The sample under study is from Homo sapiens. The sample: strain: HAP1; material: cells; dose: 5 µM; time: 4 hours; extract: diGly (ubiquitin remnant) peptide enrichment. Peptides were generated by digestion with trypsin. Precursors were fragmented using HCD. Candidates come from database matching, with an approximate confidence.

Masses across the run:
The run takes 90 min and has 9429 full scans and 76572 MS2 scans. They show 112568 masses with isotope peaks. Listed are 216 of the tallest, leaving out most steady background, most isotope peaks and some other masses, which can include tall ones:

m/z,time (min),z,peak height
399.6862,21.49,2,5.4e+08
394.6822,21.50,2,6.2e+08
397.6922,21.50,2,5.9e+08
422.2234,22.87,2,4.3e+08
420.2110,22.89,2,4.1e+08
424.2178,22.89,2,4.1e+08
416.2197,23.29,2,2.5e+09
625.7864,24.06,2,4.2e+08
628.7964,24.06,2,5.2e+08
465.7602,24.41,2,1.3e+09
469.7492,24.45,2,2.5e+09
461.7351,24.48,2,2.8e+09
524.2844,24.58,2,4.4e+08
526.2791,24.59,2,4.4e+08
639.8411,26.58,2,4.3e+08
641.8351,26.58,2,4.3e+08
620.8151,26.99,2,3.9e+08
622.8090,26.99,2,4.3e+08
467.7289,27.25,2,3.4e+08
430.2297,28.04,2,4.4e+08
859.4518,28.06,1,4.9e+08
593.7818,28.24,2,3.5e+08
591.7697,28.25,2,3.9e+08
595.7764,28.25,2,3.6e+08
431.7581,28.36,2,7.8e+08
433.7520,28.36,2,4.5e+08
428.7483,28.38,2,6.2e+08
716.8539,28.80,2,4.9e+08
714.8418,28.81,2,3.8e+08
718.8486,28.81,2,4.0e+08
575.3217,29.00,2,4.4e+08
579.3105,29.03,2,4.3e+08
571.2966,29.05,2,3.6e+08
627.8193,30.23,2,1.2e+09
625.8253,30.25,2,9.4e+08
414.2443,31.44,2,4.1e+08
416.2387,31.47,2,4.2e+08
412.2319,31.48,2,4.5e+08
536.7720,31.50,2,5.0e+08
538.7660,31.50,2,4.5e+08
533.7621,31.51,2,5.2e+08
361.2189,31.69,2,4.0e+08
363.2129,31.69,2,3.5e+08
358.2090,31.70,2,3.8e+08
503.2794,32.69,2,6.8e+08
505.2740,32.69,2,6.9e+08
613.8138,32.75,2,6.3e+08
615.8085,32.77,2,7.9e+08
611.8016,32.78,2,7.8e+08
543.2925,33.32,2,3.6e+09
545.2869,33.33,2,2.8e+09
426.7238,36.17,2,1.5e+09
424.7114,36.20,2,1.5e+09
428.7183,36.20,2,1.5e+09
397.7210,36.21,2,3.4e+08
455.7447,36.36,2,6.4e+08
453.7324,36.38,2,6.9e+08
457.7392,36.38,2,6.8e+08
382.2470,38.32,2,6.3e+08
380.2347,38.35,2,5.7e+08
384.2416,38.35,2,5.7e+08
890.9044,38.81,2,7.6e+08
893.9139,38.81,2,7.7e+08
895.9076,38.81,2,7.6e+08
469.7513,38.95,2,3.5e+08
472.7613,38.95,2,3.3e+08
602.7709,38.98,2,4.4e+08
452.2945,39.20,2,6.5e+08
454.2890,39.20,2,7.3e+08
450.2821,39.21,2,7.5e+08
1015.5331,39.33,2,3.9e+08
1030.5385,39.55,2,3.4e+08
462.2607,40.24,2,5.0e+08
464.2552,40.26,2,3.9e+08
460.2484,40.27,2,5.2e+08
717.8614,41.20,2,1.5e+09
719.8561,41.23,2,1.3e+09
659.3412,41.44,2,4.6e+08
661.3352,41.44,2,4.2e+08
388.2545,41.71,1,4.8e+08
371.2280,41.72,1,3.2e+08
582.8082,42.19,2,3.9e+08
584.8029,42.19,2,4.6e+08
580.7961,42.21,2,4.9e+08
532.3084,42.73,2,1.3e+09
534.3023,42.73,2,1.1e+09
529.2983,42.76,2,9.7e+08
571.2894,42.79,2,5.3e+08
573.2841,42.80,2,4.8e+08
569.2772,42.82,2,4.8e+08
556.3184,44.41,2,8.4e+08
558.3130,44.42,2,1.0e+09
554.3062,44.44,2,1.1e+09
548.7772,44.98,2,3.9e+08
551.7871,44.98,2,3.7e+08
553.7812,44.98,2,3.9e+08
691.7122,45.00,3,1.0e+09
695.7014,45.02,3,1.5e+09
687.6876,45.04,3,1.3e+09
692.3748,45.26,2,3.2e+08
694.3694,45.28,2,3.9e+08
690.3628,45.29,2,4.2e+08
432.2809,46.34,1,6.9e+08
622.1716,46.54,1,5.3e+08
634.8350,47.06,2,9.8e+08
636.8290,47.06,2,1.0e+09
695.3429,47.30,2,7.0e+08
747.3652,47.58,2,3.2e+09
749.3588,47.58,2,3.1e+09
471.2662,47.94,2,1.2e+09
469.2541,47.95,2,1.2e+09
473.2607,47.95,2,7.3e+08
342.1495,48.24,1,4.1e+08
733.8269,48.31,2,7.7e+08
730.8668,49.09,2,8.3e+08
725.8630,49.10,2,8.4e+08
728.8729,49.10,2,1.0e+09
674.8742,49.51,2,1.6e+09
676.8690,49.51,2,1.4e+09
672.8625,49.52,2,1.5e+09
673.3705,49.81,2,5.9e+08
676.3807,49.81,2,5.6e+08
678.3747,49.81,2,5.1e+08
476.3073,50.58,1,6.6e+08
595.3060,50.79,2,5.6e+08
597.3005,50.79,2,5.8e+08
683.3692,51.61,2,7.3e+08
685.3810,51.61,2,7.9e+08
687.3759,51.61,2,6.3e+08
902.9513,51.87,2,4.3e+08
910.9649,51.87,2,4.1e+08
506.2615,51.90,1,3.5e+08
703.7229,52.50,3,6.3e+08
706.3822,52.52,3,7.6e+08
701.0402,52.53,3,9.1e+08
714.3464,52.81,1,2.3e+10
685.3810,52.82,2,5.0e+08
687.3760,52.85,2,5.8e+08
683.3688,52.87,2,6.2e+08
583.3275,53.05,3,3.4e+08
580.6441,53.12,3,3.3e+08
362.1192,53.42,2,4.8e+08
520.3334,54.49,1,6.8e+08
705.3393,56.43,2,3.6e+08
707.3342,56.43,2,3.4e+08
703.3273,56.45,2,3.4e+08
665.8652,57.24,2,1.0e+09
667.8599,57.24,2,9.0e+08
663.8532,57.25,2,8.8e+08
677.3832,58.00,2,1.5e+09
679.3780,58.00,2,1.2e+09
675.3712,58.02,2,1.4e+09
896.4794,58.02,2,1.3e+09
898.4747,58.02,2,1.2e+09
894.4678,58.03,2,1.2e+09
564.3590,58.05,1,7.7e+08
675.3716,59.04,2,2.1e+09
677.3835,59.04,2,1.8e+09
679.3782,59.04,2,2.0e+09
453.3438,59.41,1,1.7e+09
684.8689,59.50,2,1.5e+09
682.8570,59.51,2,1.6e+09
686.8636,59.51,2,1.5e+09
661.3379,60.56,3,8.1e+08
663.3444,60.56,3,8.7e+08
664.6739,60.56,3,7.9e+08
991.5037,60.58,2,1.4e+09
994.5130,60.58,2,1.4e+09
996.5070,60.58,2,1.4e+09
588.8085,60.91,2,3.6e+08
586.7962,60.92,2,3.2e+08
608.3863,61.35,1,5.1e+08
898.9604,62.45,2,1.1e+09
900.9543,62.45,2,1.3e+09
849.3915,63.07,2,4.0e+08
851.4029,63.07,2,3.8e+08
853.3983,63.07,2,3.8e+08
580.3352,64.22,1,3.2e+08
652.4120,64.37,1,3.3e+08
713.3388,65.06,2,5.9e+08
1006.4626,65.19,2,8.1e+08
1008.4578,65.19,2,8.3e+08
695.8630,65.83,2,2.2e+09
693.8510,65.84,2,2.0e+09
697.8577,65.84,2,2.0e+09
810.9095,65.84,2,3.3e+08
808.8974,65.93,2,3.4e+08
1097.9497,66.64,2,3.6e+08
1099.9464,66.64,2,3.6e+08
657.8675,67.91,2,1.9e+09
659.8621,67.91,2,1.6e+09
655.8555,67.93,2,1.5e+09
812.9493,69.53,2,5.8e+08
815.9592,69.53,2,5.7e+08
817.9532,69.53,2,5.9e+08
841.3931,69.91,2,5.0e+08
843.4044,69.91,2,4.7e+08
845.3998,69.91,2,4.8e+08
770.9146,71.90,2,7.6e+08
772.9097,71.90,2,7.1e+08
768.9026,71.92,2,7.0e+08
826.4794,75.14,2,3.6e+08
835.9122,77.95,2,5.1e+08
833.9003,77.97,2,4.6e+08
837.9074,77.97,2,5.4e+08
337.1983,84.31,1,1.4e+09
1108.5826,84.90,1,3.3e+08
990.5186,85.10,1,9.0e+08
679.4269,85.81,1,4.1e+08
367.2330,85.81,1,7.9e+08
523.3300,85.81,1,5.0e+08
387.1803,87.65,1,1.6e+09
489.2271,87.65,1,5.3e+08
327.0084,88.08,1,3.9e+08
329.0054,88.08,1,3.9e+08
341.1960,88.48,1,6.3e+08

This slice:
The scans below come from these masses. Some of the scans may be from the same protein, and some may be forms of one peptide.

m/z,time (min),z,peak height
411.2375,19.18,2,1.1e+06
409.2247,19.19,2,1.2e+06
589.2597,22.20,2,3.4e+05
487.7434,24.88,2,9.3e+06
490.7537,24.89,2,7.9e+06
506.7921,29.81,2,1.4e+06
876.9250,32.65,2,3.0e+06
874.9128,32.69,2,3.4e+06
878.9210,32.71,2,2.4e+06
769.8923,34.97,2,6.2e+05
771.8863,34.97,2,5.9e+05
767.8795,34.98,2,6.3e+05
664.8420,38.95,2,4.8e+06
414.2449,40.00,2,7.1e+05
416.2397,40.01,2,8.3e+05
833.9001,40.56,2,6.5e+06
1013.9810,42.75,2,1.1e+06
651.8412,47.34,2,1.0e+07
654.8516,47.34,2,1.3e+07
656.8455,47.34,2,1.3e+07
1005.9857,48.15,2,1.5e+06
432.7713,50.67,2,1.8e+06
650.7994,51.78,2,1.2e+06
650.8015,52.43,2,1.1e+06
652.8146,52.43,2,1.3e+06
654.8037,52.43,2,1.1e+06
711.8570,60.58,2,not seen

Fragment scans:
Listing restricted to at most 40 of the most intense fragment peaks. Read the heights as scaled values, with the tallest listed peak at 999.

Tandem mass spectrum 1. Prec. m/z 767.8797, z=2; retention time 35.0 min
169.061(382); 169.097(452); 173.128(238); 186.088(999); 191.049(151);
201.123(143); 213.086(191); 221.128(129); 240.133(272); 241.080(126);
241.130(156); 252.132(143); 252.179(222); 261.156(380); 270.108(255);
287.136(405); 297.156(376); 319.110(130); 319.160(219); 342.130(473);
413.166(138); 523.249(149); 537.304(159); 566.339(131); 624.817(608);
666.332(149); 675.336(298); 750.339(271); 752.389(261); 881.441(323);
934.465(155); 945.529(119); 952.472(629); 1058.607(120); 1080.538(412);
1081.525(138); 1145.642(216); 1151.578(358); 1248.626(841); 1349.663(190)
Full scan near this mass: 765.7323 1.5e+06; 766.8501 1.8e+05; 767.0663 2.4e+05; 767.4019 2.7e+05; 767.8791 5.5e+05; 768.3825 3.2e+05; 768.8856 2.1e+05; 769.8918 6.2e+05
Assigned peaks:
261.156  y2+
537.304  y4+
752.389  y6+
881.441  y7+
952.472  y8+
1080.538  y9+
1151.578  y10+
1248.626  y11+
624.817  y11++
1349.663  y12+
675.336  y12++
186.088  b2+
287.136  b3+
934.465  y8-H2O+
666.332  y12-H2O++
169.061  b2-NH3+
270.108  b3-NH3+
169.097  PA internal
297.156  PAQ internal
Candidate: GQTPAQAETNYLNK (confidence 0.99)
From: Band 4.1-like protein 5 (EPB41L5, Q9HCM4)

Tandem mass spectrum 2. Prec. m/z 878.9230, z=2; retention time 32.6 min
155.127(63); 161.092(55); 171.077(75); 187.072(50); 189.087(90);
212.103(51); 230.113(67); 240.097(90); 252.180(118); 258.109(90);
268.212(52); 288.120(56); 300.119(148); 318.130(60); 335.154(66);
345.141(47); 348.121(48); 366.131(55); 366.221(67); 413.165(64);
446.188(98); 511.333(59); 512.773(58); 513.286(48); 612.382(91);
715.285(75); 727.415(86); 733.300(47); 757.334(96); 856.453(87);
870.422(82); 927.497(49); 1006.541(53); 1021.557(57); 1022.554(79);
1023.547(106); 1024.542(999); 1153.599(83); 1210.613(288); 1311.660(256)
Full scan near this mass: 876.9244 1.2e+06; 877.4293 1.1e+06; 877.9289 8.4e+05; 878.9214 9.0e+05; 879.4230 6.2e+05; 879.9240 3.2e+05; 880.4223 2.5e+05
Assigned peaks:
155.127  y1+
268.212  y2+
511.333  y5+
612.382  y6+
727.415  y7+
856.453  y8+
927.497  y9+
1024.542  y10+
512.773  y10++
1153.599  y11+
1210.613  y12+
1311.660  y13+
189.087  b2+
318.130  b3+
446.188  b4+
733.300  b7+
1006.541  y10-H2O+
171.077  b2-H2O+
300.119  b3-H2O+
715.285  b7-H2O+
161.092  a2+
187.072  GE internal
212.103  QT-H2O internal
230.113  QT internal
240.097  EQ-H2O internal
258.109  EQ internal
288.120  TGE internal
345.141  SEQ internal
413.165  PAED internal
Candidate: TSEQTGEPAEDTSGVIK[Label:13C(6)15N(2)] (confidence 0.99)
From: tRNA-dihydrouridine(20) synthase [NAD(P)+]-like (DUS2, Q9NX74)

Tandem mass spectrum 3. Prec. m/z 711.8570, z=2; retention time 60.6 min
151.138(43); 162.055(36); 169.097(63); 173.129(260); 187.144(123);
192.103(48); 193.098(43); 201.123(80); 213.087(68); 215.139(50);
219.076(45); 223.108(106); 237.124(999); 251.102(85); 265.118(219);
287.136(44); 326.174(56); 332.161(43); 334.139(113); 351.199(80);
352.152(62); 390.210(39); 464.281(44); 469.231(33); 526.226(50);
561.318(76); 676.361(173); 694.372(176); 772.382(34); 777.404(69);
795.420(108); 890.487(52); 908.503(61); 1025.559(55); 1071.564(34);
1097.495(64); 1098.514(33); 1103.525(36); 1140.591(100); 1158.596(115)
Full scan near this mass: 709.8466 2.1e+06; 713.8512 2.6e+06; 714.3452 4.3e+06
Assigned peaks: none
Candidate: unassigned

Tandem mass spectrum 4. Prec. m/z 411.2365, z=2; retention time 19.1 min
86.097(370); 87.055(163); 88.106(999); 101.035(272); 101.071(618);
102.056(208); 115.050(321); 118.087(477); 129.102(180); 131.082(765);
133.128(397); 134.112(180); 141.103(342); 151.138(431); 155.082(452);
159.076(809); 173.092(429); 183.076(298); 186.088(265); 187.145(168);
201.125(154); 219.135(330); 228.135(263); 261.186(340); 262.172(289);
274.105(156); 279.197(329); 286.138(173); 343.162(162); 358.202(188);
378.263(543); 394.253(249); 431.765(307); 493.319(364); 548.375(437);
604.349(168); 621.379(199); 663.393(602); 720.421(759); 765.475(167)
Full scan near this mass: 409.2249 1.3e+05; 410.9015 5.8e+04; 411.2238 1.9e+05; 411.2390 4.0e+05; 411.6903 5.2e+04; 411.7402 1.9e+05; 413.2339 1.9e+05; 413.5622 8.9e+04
Assigned peaks:
151.138  y1+
279.197  y2+
378.263  y3+
548.375  y5+
663.393  y6+
720.421  y7+
159.076  b2+
274.105  b3+
133.128  y1-H2O+
134.112  y1-NH3+
261.186  y2-H2O+
262.172  y2-NH3+
131.082  a2+
286.138  DGI internal
343.162  GDGI internal
86.097  L/I immonium
101.071  Q immonium
Candidate: TGDGIVQK[Label:2H(4)] (confidence 0.99)
From: Utrophin (UTRN, P46939)

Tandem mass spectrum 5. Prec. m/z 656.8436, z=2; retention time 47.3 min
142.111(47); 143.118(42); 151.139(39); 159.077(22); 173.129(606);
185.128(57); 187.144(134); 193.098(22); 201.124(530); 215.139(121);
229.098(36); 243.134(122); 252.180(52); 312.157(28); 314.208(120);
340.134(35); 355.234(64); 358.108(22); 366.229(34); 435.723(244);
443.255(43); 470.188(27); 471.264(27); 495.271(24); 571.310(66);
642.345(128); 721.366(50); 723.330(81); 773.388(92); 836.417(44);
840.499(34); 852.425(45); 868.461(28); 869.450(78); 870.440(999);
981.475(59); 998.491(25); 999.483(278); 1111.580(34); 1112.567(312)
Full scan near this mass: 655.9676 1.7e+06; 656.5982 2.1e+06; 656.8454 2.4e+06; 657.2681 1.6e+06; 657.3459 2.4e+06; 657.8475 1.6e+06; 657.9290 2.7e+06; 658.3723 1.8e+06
Assigned peaks:
185.128  y1+
355.234  y3+
571.310  y5+
642.345  y6+
773.388  y7+
870.440  y8+
435.723  y8++
999.483  y9+
1112.567  y10+
201.124  b2+
314.208  b3+
443.255  b4+
852.425  y8-H2O+
981.475  y9-H2O+
173.129  a2+
159.077  AS internal
215.139  IE-CO internal
243.134  IE internal
Candidate: TVIEPMASEGLR[Label:13C(6)15N(4)] (confidence 0.99)
From: Plasma membrane calcium-transporting ATPase 1 (ATP2B1, P20020)

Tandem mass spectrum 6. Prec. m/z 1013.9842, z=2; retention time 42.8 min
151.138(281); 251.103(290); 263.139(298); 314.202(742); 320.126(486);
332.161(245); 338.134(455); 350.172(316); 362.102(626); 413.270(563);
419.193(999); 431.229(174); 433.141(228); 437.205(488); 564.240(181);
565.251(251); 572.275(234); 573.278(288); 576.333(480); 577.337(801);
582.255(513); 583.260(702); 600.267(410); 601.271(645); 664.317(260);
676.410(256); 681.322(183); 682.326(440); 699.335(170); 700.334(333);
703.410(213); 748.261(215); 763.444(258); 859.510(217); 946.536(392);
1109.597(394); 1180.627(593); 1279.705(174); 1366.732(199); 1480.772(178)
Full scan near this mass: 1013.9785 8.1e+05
Assigned peaks:
703.410  y5+
859.510  y7+
946.536  y8+
1109.597  y9+
1180.627  y10+
1279.705  y11+
1366.732  y12+
1480.772  y13+
362.102  b3+
433.141  b4+
748.261  b7+
Candidate: [Acetyl]-GDM[Oxidation]ANNSVAYSGVK[GG]NSLK (confidence 0.95)
From: Plasma membrane calcium-transporting ATPase 1 (ATP2B1, P20020)

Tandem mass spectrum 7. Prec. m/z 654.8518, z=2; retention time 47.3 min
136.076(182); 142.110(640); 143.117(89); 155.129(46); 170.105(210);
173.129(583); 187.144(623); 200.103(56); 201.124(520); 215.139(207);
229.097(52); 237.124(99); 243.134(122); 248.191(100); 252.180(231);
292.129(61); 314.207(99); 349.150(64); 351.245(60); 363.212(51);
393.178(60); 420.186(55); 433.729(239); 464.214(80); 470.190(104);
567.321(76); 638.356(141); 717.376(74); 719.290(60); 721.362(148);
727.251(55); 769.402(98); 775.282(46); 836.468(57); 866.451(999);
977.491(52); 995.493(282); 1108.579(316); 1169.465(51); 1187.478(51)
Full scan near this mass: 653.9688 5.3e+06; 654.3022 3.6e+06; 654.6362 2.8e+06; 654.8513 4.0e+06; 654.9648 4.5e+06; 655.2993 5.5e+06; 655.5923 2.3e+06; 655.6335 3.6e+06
Relative to scan 5, this peptide measures about 3.98 Da lighter. The peaks in common include scan 5's b2+ and b3+. Moved by the same mass: that scan's y3+ to 351.245, y5+ to 567.321, y6+ to 638.356, y7+ to 769.402, y8+ to 866.451.
Assigned peaks:
351.245  y3+
567.321  y5+
638.356  y6+
769.402  y7+
866.451  y8+
433.729  y8++
995.493  y9+
1108.579  y10+
201.124  b2+
314.207  b3+
977.491  y9-H2O+
173.129  a2+
215.139  IE-CO internal
243.134  IE internal
Candidate: TVIEPMASEGLR[Label:13C(6)] (confidence 0.99)
From: Plasma membrane calcium-transporting ATPase 1 (ATP2B1, P20020)

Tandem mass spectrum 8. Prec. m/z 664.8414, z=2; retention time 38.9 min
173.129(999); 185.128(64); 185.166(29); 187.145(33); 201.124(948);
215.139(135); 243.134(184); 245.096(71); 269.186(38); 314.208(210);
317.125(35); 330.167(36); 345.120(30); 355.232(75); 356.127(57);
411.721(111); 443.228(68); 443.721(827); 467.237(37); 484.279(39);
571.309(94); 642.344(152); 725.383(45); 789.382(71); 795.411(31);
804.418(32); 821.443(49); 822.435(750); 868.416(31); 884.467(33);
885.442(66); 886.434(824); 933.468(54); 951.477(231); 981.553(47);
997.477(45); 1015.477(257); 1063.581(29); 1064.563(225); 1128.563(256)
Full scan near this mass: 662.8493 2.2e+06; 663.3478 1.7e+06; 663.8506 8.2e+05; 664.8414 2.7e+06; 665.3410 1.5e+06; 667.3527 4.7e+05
Relative to scan 5, this peptide measures about 16.00 Da heavier. Recurring here: scan 5's b2+, b3+, y1+, y3+, y5+ and y6+. Moved by the same mass, divided by the ion's charge: that scan's y7+ to 789.382, y8+ to 886.434, y8++ to 443.721, y9+ to 1015.477, y10+ to 1128.563.
Assigned peaks:
185.128  y1+
355.232  y3+
484.279  y4+
571.309  y5+
642.344  y6+
789.382  y7+
886.434  y8+
443.721  y8++
1015.477  y9+
1128.563  y10+
201.124  b2+
314.208  b3+
725.383  y7-CH4SO+
822.435  y8-CH4SO+
868.416  y8-H2O+
411.721  y8-CH4SO++
951.477  y9-CH4SO+
1064.563  y10-CH4SO+
173.129  a2+
215.139  IE-CO internal
243.134  IE internal
245.096  PM[Oxidation] internal
Candidate: TVIEPM[Oxidation]ASEGLR[Label:13C(6)15N(4)] (confidence 0.99)
From: Plasma membrane calcium-transporting ATPase 1 (ATP2B1, P20020)

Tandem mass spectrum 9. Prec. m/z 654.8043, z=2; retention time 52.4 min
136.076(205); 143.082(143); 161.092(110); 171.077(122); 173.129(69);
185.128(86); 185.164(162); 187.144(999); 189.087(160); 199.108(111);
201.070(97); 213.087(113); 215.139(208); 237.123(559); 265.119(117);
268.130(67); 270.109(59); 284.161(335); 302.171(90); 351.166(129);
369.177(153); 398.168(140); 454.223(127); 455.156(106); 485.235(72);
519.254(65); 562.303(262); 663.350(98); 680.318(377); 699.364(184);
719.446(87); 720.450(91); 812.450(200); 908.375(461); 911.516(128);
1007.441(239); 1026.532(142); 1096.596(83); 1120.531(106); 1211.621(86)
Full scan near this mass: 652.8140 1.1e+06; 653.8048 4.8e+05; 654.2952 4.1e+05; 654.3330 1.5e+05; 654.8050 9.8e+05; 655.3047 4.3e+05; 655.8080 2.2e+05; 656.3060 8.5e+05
Assigned peaks:
454.223  y3+
680.318  y5+
908.375  y6+
1007.441  y7+
1120.531  y8+
189.087  b2+
302.171  b3+
171.077  b2-H2O+
284.161  b3-H2O+
161.092  a2+
Candidate: STLVC[+125.0477]PEC[+125.0477]AK[+8.0142] (confidence 0.80)
From: Ubiquitin carboxyl-terminal hydrolase 15 (USP15, Q9Y4E8) (or a close relative), if the peptide is right

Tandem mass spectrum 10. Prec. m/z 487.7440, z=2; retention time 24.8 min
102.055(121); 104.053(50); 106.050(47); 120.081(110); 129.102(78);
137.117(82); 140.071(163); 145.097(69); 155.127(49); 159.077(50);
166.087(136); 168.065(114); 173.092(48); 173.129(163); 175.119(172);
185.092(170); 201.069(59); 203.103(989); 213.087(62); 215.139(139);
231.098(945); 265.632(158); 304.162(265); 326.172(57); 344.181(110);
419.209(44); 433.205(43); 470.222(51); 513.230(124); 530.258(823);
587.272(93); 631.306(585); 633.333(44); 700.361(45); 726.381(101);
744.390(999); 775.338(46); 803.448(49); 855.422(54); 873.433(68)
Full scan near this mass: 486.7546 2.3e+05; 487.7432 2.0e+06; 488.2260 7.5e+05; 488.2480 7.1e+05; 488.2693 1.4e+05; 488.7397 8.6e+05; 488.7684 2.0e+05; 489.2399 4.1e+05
Assigned peaks:
175.119  y1+
304.162  y2+
433.205  y3+
530.258  y4+
265.632  y4++
631.306  y5+
744.390  y6+
873.433  y7+
231.098  b2+
344.181  b3+
513.230  y4-NH3+
726.381  y6-H2O+
855.422  y7-H2O+
213.087  b2-H2O+
326.172  b3-H2O+
203.103  a2+
215.139  LT internal
102.055  E immonium
Candidate: TELTPEER (confidence 0.99)
From: Utrophin (UTRN, P46939)

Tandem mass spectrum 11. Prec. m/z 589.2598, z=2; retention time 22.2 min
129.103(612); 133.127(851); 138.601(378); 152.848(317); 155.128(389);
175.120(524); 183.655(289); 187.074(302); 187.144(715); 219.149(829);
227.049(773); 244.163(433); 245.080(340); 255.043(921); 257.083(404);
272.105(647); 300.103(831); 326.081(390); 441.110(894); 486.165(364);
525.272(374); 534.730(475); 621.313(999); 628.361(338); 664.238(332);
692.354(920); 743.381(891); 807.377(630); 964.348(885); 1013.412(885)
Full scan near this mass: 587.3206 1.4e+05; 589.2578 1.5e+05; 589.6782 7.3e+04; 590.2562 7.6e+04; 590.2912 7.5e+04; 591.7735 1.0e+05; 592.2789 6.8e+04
Assigned peaks:
175.120  y1+
621.313  y4+
692.354  y5+
807.377  y6+
300.103  b2+
486.165  b4+
743.381  y6-CH4SO+
272.105  a2+
Candidate: C[+125.0477]AADAGM[+15.9949]K[+114.0429]R (confidence 0.85)
From: Lysophosphatidylserine lipase ABHD12 (ABHD12, Q8N2K0)

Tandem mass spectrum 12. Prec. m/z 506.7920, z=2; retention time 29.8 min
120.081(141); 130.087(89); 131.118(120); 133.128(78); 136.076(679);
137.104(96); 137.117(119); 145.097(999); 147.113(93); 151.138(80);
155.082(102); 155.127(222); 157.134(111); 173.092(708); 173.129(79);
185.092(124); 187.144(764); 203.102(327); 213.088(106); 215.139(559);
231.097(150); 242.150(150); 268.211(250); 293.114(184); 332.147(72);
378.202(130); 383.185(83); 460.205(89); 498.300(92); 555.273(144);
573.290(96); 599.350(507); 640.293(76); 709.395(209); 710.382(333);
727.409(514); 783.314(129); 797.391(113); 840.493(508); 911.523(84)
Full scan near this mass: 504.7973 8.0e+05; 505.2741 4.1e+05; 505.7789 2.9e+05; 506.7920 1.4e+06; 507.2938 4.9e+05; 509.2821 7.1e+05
Assigned peaks:
155.127  y1+
268.211  y2+
498.300  y4+
599.350  y5+
727.409  y6+
840.493  y7+
911.523  y8+
173.092  b2+
137.117  y1-H2O+
709.395  y6-H2O+
710.382  y6-NH3+
155.082  b2-H2O+
145.097  a2+
185.092  TT-H2O internal
203.102  TT internal
213.088  TE-H2O internal
231.097  TE internal
242.150  IQ internal
332.147  TTE internal
460.205  QTTE internal
Candidate: TAIQTTEIK[Label:13C(6)15N(2)] (confidence 0.99)
From: Utrophin (UTRN, P46939)

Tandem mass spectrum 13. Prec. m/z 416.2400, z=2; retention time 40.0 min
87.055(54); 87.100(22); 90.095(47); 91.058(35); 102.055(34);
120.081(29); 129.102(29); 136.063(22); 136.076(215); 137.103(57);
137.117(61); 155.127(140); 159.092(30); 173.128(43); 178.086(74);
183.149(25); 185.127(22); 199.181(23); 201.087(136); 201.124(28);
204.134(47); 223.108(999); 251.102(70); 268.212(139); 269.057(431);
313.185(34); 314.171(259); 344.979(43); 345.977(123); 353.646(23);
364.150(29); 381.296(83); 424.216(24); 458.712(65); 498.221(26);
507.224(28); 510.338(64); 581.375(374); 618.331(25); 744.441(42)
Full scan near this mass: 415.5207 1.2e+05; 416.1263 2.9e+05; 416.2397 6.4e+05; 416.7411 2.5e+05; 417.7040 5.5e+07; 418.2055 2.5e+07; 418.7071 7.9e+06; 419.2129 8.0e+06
Assigned peaks:
155.127  y1+
268.212  y2+
381.296  y3+
510.338  y4+
581.375  y5+
744.441  y6+
251.102  b2+
137.117  y1-H2O+
223.108  a2+
201.087  AE internal
314.171  AEL internal
364.150  YAE internal
102.055  E immonium
136.076  Y immonium
Candidate: SYAELIK[Label:13C(6)15N(2)] (confidence 0.99)
From: Ubiquitin carboxyl-terminal hydrolase 15 (USP15, Q9Y4E8)

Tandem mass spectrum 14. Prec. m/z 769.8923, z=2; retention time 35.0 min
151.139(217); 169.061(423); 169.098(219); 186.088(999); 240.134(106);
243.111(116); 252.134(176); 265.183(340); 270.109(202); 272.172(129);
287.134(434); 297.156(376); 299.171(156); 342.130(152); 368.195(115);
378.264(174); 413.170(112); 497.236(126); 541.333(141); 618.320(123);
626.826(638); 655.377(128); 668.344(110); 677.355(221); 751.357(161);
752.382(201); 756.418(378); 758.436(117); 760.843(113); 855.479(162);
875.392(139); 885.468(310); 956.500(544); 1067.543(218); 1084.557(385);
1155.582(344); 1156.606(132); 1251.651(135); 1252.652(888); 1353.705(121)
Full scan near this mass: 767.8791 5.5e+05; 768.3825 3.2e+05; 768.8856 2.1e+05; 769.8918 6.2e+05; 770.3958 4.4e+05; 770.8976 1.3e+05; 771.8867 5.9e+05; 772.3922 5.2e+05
Relative to scan 1, this peptide measures about 4.03 Da heavier. Recurring here: that scan's b2+ and b3+. Shifted by that mass: that scan's y2+ to 265.183, y4+ to 541.333, y6+ to 756.418, y7+ to 885.468, y8+ to 956.500.
Assigned peaks:
151.139  y1+
265.183  y2+
378.264  y3+
541.333  y4+
655.377  y5+
756.418  y6+
885.468  y7+
956.500  y8+
1084.557  y9+
1155.582  y10+
1252.652  y11+
626.826  y11++
1353.705  y12+
677.355  y12++
186.088  b2+
287.134  b3+
1067.543  y9-NH3+
618.320  y11-NH3++
668.344  y12-H2O++
169.061  b2-NH3+
270.109  b3-NH3+
169.098  PA internal
297.156  PAQ internal
368.195  PAQA internal
497.236  PAQAE internal
Candidate: GQTPAQAETNYLNK[Label:2H(4)] (confidence 0.99)
From: Band 4.1-like protein 5 (EPB41L5, Q9HCM4)

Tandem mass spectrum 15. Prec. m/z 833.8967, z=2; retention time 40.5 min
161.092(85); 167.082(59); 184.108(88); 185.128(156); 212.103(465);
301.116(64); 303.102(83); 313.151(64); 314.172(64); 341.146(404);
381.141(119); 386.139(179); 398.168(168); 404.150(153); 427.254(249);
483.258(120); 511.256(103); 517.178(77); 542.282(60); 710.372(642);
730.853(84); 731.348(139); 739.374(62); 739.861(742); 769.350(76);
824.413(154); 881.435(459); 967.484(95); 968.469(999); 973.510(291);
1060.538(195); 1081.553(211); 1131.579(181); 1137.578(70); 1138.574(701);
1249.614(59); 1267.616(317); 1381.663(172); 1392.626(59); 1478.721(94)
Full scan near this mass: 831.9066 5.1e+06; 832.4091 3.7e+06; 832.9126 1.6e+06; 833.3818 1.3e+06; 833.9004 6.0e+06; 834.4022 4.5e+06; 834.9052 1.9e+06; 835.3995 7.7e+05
Assigned peaks:
185.128  y1+
314.172  y2+
427.254  y3+
542.282  y4+
710.372  y6+
824.413  y7+
881.435  y8+
968.469  y9+
1081.553  y10+
1138.574  y11+
1267.616  y12+
1381.663  y13+
1478.721  y14+
739.861  y14++
1249.614  y12-H2O+
730.853  y14-H2O++
731.348  y14-NH3++
161.092  a2+
184.108  PN-CO internal
212.103  PN internal
301.116  NEG internal
341.146  PNE internal
398.168  PNEG internal
511.256  PNEGL internal
Candidate: TSPNEGLSGNPADLER[Label:13C(6)15N(4)] (confidence 0.99)
From: Plasma membrane calcium-transporting ATPase 1 (ATP2B1, P20020)

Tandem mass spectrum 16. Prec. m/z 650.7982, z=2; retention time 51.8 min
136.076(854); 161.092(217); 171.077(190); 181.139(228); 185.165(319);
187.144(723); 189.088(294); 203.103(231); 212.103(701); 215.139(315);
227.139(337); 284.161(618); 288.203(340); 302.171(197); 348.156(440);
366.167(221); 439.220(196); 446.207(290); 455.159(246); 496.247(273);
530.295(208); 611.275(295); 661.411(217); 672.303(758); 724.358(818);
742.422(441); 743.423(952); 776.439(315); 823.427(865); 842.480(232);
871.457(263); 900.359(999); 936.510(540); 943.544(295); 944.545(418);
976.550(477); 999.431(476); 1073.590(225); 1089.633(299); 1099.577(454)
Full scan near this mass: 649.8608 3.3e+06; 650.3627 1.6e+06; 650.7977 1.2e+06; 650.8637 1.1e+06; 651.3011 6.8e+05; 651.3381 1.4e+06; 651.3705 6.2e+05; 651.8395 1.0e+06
Assigned peaks:
446.207  y3+
672.303  y5+
900.359  y6+
999.431  y7+
189.088  b2+
302.171  b3+
171.077  b2-H2O+
284.161  b3-H2O+
161.092  a2+
455.159  C[+125.0477]PE internal
Candidate: STLVC[+125.0477]PEC[+125.0477]AK (confidence 0.90)
From: Ubiquitin carboxyl-terminal hydrolase 15 (USP15, Q9Y4E8) (or a close relative)

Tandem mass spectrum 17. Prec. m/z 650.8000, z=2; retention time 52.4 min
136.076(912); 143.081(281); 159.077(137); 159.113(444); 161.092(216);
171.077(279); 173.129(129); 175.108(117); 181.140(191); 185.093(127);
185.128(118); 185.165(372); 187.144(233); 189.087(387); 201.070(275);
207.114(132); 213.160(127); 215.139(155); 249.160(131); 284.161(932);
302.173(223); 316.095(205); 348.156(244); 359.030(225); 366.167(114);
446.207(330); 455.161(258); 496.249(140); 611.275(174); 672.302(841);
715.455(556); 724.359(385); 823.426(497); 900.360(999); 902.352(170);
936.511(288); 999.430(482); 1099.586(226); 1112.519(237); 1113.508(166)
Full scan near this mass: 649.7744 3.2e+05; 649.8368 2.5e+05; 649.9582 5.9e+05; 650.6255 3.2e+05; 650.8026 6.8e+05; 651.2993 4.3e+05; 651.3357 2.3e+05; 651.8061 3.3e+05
The same precursor as scan 16. Recurring here: scan 16's b2+, b3+, y3+, y5+, y6+ and y7+.
Assigned peaks:
446.207  y3+
672.302  y5+
900.360  y6+
999.430  y7+
1112.519  y8+
189.087  b2+
302.173  b3+
171.077  b2-H2O+
284.161  b3-H2O+
161.092  a2+
185.165  LV-CO internal
187.144  TL-CO internal
213.160  LV internal
215.139  TL internal
455.161  C[+125.0477]PE internal
Candidate: STLVC[+125.0477]PEC[+125.0477]AK (confidence 0.90)
From: Ubiquitin carboxyl-terminal hydrolase 15 (USP15, Q9Y4E8) (or a close relative)

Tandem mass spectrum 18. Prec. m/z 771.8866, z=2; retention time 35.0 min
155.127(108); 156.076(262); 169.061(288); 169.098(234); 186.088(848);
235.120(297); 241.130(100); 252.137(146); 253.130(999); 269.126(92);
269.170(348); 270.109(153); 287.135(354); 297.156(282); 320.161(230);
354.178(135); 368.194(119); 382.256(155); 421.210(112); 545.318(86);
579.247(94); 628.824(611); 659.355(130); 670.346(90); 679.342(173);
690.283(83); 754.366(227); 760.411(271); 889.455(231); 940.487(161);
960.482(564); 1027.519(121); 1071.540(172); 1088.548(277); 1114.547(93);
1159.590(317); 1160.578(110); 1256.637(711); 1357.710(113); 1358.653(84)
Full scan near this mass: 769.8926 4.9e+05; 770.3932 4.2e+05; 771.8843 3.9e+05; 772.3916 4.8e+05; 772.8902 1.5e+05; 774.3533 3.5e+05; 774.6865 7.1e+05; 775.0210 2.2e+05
Compared with scan 1, this peptide measures about 8.01 Da heavier. Shared peaks include that scan's b2+ and b3+. Moved by the same mass: scan 1's y2+ to 269.170, y4+ to 545.318, y6+ to 760.411, y7+ to 889.455, y8+ to 960.482.
Assigned peaks:
155.127  y1+
269.170  y2+
382.256  y3+
545.318  y4+
659.355  y5+
760.411  y6+
889.455  y7+
960.482  y8+
1088.548  y9+
1159.590  y10+
1256.637  y11+
628.824  y11++
679.342  y12++
186.088  b2+
287.135  b3+
670.346  y12-H2O++
169.061  b2-NH3+
269.126  b3-H2O+
270.109  b3-NH3+
169.098  PA internal
297.156  PAQ internal
368.194  PAQA internal
Candidate: GQTPAQAETNYLNK[Label:13C(6)15N(2)] (confidence 0.99)
From: Band 4.1-like protein 5 (EPB41L5, Q9HCM4)

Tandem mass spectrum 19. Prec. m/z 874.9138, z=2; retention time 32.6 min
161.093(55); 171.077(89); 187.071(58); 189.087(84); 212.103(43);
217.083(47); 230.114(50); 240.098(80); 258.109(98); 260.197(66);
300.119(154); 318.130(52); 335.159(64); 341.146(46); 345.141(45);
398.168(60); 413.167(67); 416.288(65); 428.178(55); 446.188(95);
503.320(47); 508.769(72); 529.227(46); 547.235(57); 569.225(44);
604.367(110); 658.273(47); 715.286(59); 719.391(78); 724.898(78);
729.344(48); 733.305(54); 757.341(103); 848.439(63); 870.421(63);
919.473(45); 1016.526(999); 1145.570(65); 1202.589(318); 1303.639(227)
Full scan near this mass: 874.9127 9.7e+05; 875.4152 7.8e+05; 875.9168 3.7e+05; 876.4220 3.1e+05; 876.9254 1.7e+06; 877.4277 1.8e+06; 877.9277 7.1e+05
Compared with scan 2, the neutral mass is about 8.02 Da lighter. Recurring here: scan 2's b2+, b3+, b4+ and b7+. Shifted by that mass: scan 2's y2+ to 260.197, y5+ to 503.320, y6+ to 604.367, y7+ to 719.391, y8+ to 848.439.
Assigned peaks:
260.197  y2+
416.288  y4+
503.320  y5+
604.367  y6+
719.391  y7+
848.439  y8+
919.473  y9+
1016.526  y10+
508.769  y10++
1145.570  y11+
1202.589  y12+
1303.639  y13+
189.087  b2+
318.130  b3+
446.188  b4+
547.235  b5+
733.305  b7+
171.077  b2-H2O+
300.119  b3-H2O+
428.178  b4-H2O+
529.227  b5-H2O+
715.286  b7-H2O+
161.093  a2+
187.071  GE internal
212.103  QT-H2O internal
217.083  SE internal
230.114  QT internal
240.098  EQ-H2O internal
258.109  EQ internal
345.141  SEQ internal
413.167  PAED internal
Candidate: TSEQTGEPAEDTSGVIK (confidence 0.99)
From: tRNA-dihydrouridine(20) synthase [NAD(P)+]-like (DUS2, Q9NX74)

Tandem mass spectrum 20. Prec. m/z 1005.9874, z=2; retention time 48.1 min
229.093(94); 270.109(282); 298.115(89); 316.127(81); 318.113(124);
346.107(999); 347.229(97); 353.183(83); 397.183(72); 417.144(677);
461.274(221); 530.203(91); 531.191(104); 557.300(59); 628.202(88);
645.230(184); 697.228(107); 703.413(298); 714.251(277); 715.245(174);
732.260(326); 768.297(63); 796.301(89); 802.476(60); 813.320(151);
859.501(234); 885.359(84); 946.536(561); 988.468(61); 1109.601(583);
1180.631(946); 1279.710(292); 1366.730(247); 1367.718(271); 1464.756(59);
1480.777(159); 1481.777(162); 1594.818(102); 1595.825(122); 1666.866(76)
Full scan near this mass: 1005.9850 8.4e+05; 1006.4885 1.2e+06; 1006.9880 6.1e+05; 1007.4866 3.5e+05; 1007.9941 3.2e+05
Against scan 6, this peptide measures about 15.99 Da lighter. The peaks in common include scan 6's y5+, y7+, y8+, y9+, y10+, y11+, y12+ and y13+. Shifted by that mass: scan 6's b3+ to 346.107, b4+ to 417.144, b7+ to 732.260.
Assigned peaks:
347.229  y3+
461.274  y4+
703.413  y5+
802.476  y6+
859.501  y7+
946.536  y8+
1109.601  y9+
1180.631  y10+
1279.710  y11+
1366.730  y12+
1480.777  y13+
1594.818  y14+
346.107  b3+
417.144  b4+
531.191  b5+
645.230  b6+
732.260  b7+
628.202  b6-NH3+
714.251  b7-H2O+
715.245  b7-NH3+
813.320  b8-H2O+
318.113  a3+
229.093  NN internal
298.115  NNS-H2O internal
316.127  NNS internal
1481.777  y13+ 13C
1595.825  y14+ 13C
Candidate: [Acetyl]-GDMANNSVAYSGVK[GG]NSLK (confidence 0.99)
From: Plasma membrane calcium-transporting ATPase 1 (ATP2B1, P20020)

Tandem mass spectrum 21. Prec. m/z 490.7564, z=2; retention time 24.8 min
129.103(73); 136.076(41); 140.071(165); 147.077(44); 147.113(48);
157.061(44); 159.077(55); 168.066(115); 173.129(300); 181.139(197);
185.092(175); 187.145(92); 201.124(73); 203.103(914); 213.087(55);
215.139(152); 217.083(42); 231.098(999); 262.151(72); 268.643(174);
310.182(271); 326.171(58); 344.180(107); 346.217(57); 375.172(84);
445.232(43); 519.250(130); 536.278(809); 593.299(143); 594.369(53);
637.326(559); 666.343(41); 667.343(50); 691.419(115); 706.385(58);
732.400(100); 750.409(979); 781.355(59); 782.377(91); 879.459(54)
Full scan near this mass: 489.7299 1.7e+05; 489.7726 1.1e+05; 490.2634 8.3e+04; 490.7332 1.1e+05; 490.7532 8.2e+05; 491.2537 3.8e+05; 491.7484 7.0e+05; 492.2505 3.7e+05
Relative to scan 10, the neutral mass is about 6.02 Da heavier. The peaks in common include that scan's b2+ and b3+. Moved by the same mass, divided by the ion's charge: that scan's y1+ to 181.139, y2+ to 310.182, y4+ to 536.278, y4++ to 268.643, y5+ to 637.326.
Assigned peaks:
181.139  y1+
310.182  y2+
536.278  y4+
268.643  y4++
637.326  y5+
750.409  y6+
879.459  y7+
231.098  b2+
344.180  b3+
445.232  b4+
519.250  y4-NH3+
732.400  y6-H2O+
213.087  b2-H2O+
326.171  b3-H2O+
203.103  a2+
187.145  LT-CO internal
215.139  LT internal
Candidate: TELTPEER[Label:13C(6)] (confidence 0.99)
From: Utrophin (UTRN, P46939)

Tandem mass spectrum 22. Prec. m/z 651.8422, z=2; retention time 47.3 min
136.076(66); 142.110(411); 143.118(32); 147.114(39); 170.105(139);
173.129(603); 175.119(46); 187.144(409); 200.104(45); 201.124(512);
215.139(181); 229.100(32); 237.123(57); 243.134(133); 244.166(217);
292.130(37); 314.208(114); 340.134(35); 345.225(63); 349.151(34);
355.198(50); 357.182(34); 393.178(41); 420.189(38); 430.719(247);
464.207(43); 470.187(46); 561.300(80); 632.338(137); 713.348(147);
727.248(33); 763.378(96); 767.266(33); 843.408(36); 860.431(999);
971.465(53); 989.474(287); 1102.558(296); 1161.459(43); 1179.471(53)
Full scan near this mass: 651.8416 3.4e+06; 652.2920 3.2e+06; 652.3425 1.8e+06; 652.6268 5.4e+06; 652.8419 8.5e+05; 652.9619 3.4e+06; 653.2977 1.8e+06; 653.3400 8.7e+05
Relative to scan 7, the neutral mass is about 6.02 Da lighter. Shared peaks include scan 7's b2+ and b3+. Shifted by that mass: scan 7's y3+ to 345.225, y5+ to 561.300, y6+ to 632.338, y7+ to 763.378, y8+ to 860.431.
Assigned peaks:
175.119  y1+
345.225  y3+
561.300  y5+
632.338  y6+
763.378  y7+
860.431  y8+
430.719  y8++
989.474  y9+
1102.558  y10+
201.124  b2+
314.208  b3+
843.408  y8-NH3+
971.465  y9-H2O+
173.129  a2+
215.139  IE-CO internal
229.100  PM internal
243.134  IE internal
Candidate: TVIEPMASEGLR (confidence 0.99)
From: Plasma membrane calcium-transporting ATPase 1 (ATP2B1, P20020)

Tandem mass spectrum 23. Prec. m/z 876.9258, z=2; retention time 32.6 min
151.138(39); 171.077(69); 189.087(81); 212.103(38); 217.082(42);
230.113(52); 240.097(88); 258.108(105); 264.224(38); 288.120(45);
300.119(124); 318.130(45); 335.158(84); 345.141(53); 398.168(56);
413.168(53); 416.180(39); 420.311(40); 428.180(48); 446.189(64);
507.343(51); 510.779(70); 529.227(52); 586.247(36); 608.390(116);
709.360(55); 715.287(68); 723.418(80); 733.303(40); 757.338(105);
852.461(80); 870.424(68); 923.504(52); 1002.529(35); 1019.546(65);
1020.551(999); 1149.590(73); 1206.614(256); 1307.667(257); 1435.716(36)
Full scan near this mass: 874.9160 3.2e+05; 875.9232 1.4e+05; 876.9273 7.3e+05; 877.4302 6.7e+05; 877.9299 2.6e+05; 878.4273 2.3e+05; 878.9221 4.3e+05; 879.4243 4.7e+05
Against scan 19, the neutral mass is about 4.02 Da heavier. The peaks in common include that scan's b2+, b3+, b4+ and b7+. Shifted by that mass: scan 19's y2+ to 264.224, y4+ to 420.311, y5+ to 507.343, y6+ to 608.390, y7+ to 723.418.
Assigned peaks:
151.138  y1+
264.224  y2+
420.311  y4+
507.343  y5+
608.390  y6+
723.418  y7+
852.461  y8+
923.504  y9+
1020.551  y10+
510.779  y10++
1149.590  y11+
1206.614  y12+
1307.667  y13+
1435.716  y14+
189.087  b2+
318.130  b3+
446.189  b4+
733.303  b7+
1002.529  y10-H2O+
709.360  y14-H2O++
171.077  b2-H2O+
300.119  b3-H2O+
428.180  b4-H2O+
529.227  b5-H2O+
586.247  b6-H2O+
715.287  b7-H2O+
212.103  QT-H2O internal
217.082  SE internal
230.113  QT internal
240.097  EQ-H2O internal
258.108  EQ internal
288.120  TGE internal
345.141  SEQ internal
413.168  PAED internal
416.180  EQTG internal
Candidate: TSEQTGEPAEDTSGVIK[Label:2H(4)] (confidence 0.99)
From: tRNA-dihydrouridine(20) synthase [NAD(P)+]-like (DUS2, Q9NX74)

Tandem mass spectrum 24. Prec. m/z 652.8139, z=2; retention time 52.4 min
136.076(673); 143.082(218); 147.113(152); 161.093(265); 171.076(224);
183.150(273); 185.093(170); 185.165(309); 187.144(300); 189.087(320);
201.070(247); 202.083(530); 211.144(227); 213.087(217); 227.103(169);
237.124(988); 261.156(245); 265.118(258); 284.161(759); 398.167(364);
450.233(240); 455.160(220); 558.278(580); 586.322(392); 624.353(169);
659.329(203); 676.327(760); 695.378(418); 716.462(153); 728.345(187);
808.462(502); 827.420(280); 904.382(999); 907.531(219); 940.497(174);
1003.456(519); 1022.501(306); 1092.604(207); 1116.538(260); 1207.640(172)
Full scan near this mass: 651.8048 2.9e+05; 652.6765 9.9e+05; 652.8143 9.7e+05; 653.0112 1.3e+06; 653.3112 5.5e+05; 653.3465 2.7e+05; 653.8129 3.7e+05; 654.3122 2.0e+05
Relative to scan 17, this peptide measures about 4.03 Da heavier. Shared peaks include scan 17's b2+. Shifted by that mass: scan 17's y3+ to 450.233, y5+ to 676.327, y6+ to 904.382, y7+ to 1003.456, y8+ to 1116.538.
Assigned peaks:
450.233  y3+
676.327  y5+
904.382  y6+
1003.456  y7+
1116.538  y8+
189.087  b2+
171.076  b2-H2O+
284.161  b3-H2O+
161.093  a2+
455.160  C[+125.0477]PE internal
Candidate: STLVC[+125.0477]PEC[+125.0477]AK[+4.0251] (confidence 0.90)
From: Ubiquitin carboxyl-terminal hydrolase 15 (USP15, Q9Y4E8) (or a close relative)

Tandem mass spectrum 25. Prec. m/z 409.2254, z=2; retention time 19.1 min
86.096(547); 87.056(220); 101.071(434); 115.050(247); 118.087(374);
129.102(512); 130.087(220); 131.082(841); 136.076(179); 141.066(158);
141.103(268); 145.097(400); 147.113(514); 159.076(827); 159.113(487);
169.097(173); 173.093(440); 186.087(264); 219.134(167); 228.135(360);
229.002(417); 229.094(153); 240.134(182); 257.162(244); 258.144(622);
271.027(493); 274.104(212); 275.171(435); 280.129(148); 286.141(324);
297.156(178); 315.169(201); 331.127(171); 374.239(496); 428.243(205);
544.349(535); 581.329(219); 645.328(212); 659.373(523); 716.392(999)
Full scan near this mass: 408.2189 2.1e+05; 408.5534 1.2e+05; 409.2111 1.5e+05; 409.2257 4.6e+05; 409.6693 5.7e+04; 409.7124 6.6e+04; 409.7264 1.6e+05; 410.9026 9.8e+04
Against scan 4, this peptide measures about 4.02 Da lighter. Shared peaks include that scan's b2+ and b3+. Moved by the same mass: scan 4's y1+ to 147.113, y2+ to 275.171, y3+ to 374.239, y5+ to 544.349, y6+ to 659.373.
Assigned peaks:
147.113  y1+
275.171  y2+
374.239  y3+
544.349  y5+
659.373  y6+
716.392  y7+
159.076  b2+
274.104  b3+
331.127  b4+
129.102  y1-H2O+
130.087  y1-NH3+
257.162  y2-H2O+
258.144  y2-NH3+
141.066  b2-H2O+
131.082  a2+
228.135  VQ internal
286.141  DGI internal
86.096  L/I immonium
101.071  Q immonium
Candidate: TGDGIVQK (confidence 0.99)
From: Utrophin (UTRN, P46939)

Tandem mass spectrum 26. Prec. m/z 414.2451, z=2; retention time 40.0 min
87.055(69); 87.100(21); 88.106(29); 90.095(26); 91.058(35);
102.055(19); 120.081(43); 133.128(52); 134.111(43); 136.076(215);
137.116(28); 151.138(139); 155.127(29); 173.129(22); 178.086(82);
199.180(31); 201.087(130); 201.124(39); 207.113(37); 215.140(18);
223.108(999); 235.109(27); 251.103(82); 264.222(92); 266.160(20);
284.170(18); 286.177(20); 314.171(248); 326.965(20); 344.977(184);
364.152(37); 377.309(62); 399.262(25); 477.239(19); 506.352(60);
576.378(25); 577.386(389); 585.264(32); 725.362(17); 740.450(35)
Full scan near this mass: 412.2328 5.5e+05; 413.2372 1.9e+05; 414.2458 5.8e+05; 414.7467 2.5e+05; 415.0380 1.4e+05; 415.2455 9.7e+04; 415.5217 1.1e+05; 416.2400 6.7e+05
Relative to scan 13, this peptide measures about 3.99 Da lighter. Shared peaks include scan 13's b2+. Shifted by that mass: scan 13's y1+ to 151.138, y2+ to 264.222, y3+ to 377.309, y4+ to 506.352, y5+ to 577.386.
Assigned peaks:
151.138  y1+
264.222  y2+
377.309  y3+
506.352  y4+
577.386  y5+
740.450  y6+
251.103  b2+
133.128  y1-H2O+
134.111  y1-NH3+
223.108  a2+
201.087  AE internal
207.113  YA-CO internal
235.109  YA internal
314.171  AEL internal
364.152  YAE internal
102.055  E immonium
136.076  Y immonium
Candidate: SYAELIK[Label:2H(4)] (confidence 0.99)
From: Ubiquitin carboxyl-terminal hydrolase 15 (USP15, Q9Y4E8)

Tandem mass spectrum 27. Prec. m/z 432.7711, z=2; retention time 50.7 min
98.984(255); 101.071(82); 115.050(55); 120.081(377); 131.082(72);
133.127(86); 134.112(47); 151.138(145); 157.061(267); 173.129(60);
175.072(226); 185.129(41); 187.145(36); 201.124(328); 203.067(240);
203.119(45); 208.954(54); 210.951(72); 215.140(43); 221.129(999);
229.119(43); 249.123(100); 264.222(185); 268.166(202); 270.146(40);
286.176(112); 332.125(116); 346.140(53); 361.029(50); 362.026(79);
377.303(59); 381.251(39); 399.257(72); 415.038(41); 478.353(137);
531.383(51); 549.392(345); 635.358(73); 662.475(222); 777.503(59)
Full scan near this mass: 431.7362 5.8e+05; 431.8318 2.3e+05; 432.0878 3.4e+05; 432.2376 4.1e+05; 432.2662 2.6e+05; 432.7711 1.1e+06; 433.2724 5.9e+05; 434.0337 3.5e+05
Assigned peaks:
151.138  y1+
264.222  y2+
377.303  y3+
478.353  y4+
549.392  y5+
662.475  y6+
777.503  y7+
203.067  b2+
133.127  y1-H2O+
134.112  y1-NH3+
531.383  y5-H2O+
175.072  a2+
268.166  IAT-H2O internal
286.176  IAT internal
399.257  IATL internal
Candidate: SDIATLLK[Label:2H(4)] (confidence 0.99)
From: Ubiquitin carboxyl-terminal hydrolase 15 (USP15, Q9Y4E8)

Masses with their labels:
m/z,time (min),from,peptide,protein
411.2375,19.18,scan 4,TGDGIVQK[Label:2H(4)],UTRN
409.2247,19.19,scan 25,TGDGIVQK,UTRN
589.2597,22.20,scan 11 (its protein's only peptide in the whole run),C[+125.0477]AADAGM[+15.9949]K[+114.0429]R,ABHD12 (rests on one peptide)
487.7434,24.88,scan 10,TELTPEER,UTRN
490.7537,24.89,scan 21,TELTPEER[Label:13C(6)],UTRN
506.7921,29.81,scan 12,TAIQTTEIK[Label:13C(6)15N(2)],UTRN
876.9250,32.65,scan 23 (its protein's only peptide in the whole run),TSEQTGEPAEDTSGVIK[Label:2H(4)],DUS2 (rests on one peptide)
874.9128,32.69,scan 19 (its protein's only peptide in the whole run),TSEQTGEPAEDTSGVIK,DUS2 (rests on one peptide)
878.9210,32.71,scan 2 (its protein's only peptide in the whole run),TSEQTGEPAEDTSGVIK[Label:13C(6)15N(2)],DUS2 (rests on one peptide)
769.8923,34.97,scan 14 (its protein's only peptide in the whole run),GQTPAQAETNYLNK[Label:2H(4)],EPB41L5 (rests on one peptide)
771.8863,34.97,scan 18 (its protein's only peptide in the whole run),GQTPAQAETNYLNK[Label:13C(6)15N(2)],EPB41L5 (rests on one peptide)
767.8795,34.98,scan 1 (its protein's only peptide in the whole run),GQTPAQAETNYLNK,EPB41L5 (rests on one peptide)
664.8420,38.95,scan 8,TVIEPM[Oxidation]ASEGLR[Label:13C(6)15N(4)],ATP2B1
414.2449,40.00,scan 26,SYAELIK[Label:2H(4)],USP15
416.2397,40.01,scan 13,SYAELIK[Label:13C(6)15N(2)],USP15
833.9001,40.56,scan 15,TSPNEGLSGNPADLER[Label:13C(6)15N(4)],ATP2B1
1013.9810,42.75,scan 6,[Acetyl]-GDM[Oxidation]ANNSVAYSGVK[GG]NSLK,ATP2B1
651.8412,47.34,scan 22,TVIEPMASEGLR,ATP2B1
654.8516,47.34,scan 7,TVIEPMASEGLR[Label:13C(6)],ATP2B1
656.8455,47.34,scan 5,TVIEPMASEGLR[Label:13C(6)15N(4)],ATP2B1
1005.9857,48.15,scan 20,[Acetyl]-GDMANNSVAYSGVK[GG]NSLK,ATP2B1
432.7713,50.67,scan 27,SDIATLLK[Label:2H(4)],USP15
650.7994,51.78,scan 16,STLVC[+125.0477]PEC[+125.0477]AK,USP15 (or a close relative)
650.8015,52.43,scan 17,STLVC[+125.0477]PEC[+125.0477]AK,USP15 (or a close relative)
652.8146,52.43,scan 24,STLVC[+125.0477]PEC[+125.0477]AK[+4.0251],USP15 (or a close relative)
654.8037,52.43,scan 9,STLVC[+125.0477]PEC[+125.0477]AK[+8.0142] (uncertain),"USP15 (or a close relative), if the peptide is right"
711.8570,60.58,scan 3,unlabelled,-

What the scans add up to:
- Scans 4, 10, 12, 21 and 25: 3 peptides of Utrophin (UTRN, P46939). These scans cover residues 708-716, 2038-2045 and 2646-2653 of its 3433 residues.
- Scans 5, 6, 7, 8, 15, 20 and 22: 3 peptides of Plasma membrane calcium-transporting ATPase 1 (ATP2B1, P20020). These scans cover residues 2-19, 65-80 and 635-646 of its 1220 residues.
- Scans 13, 16, 17, 24, 26 and 27: 3 peptides of Ubiquitin carboxyl-terminal hydrolase 15 (USP15, Q9Y4E8). These scans cover residues 14-21, 341-347 and 444-453 of its 981 residues. 1 of the peptides could also come from a close relative. Scan 9 may belong here too.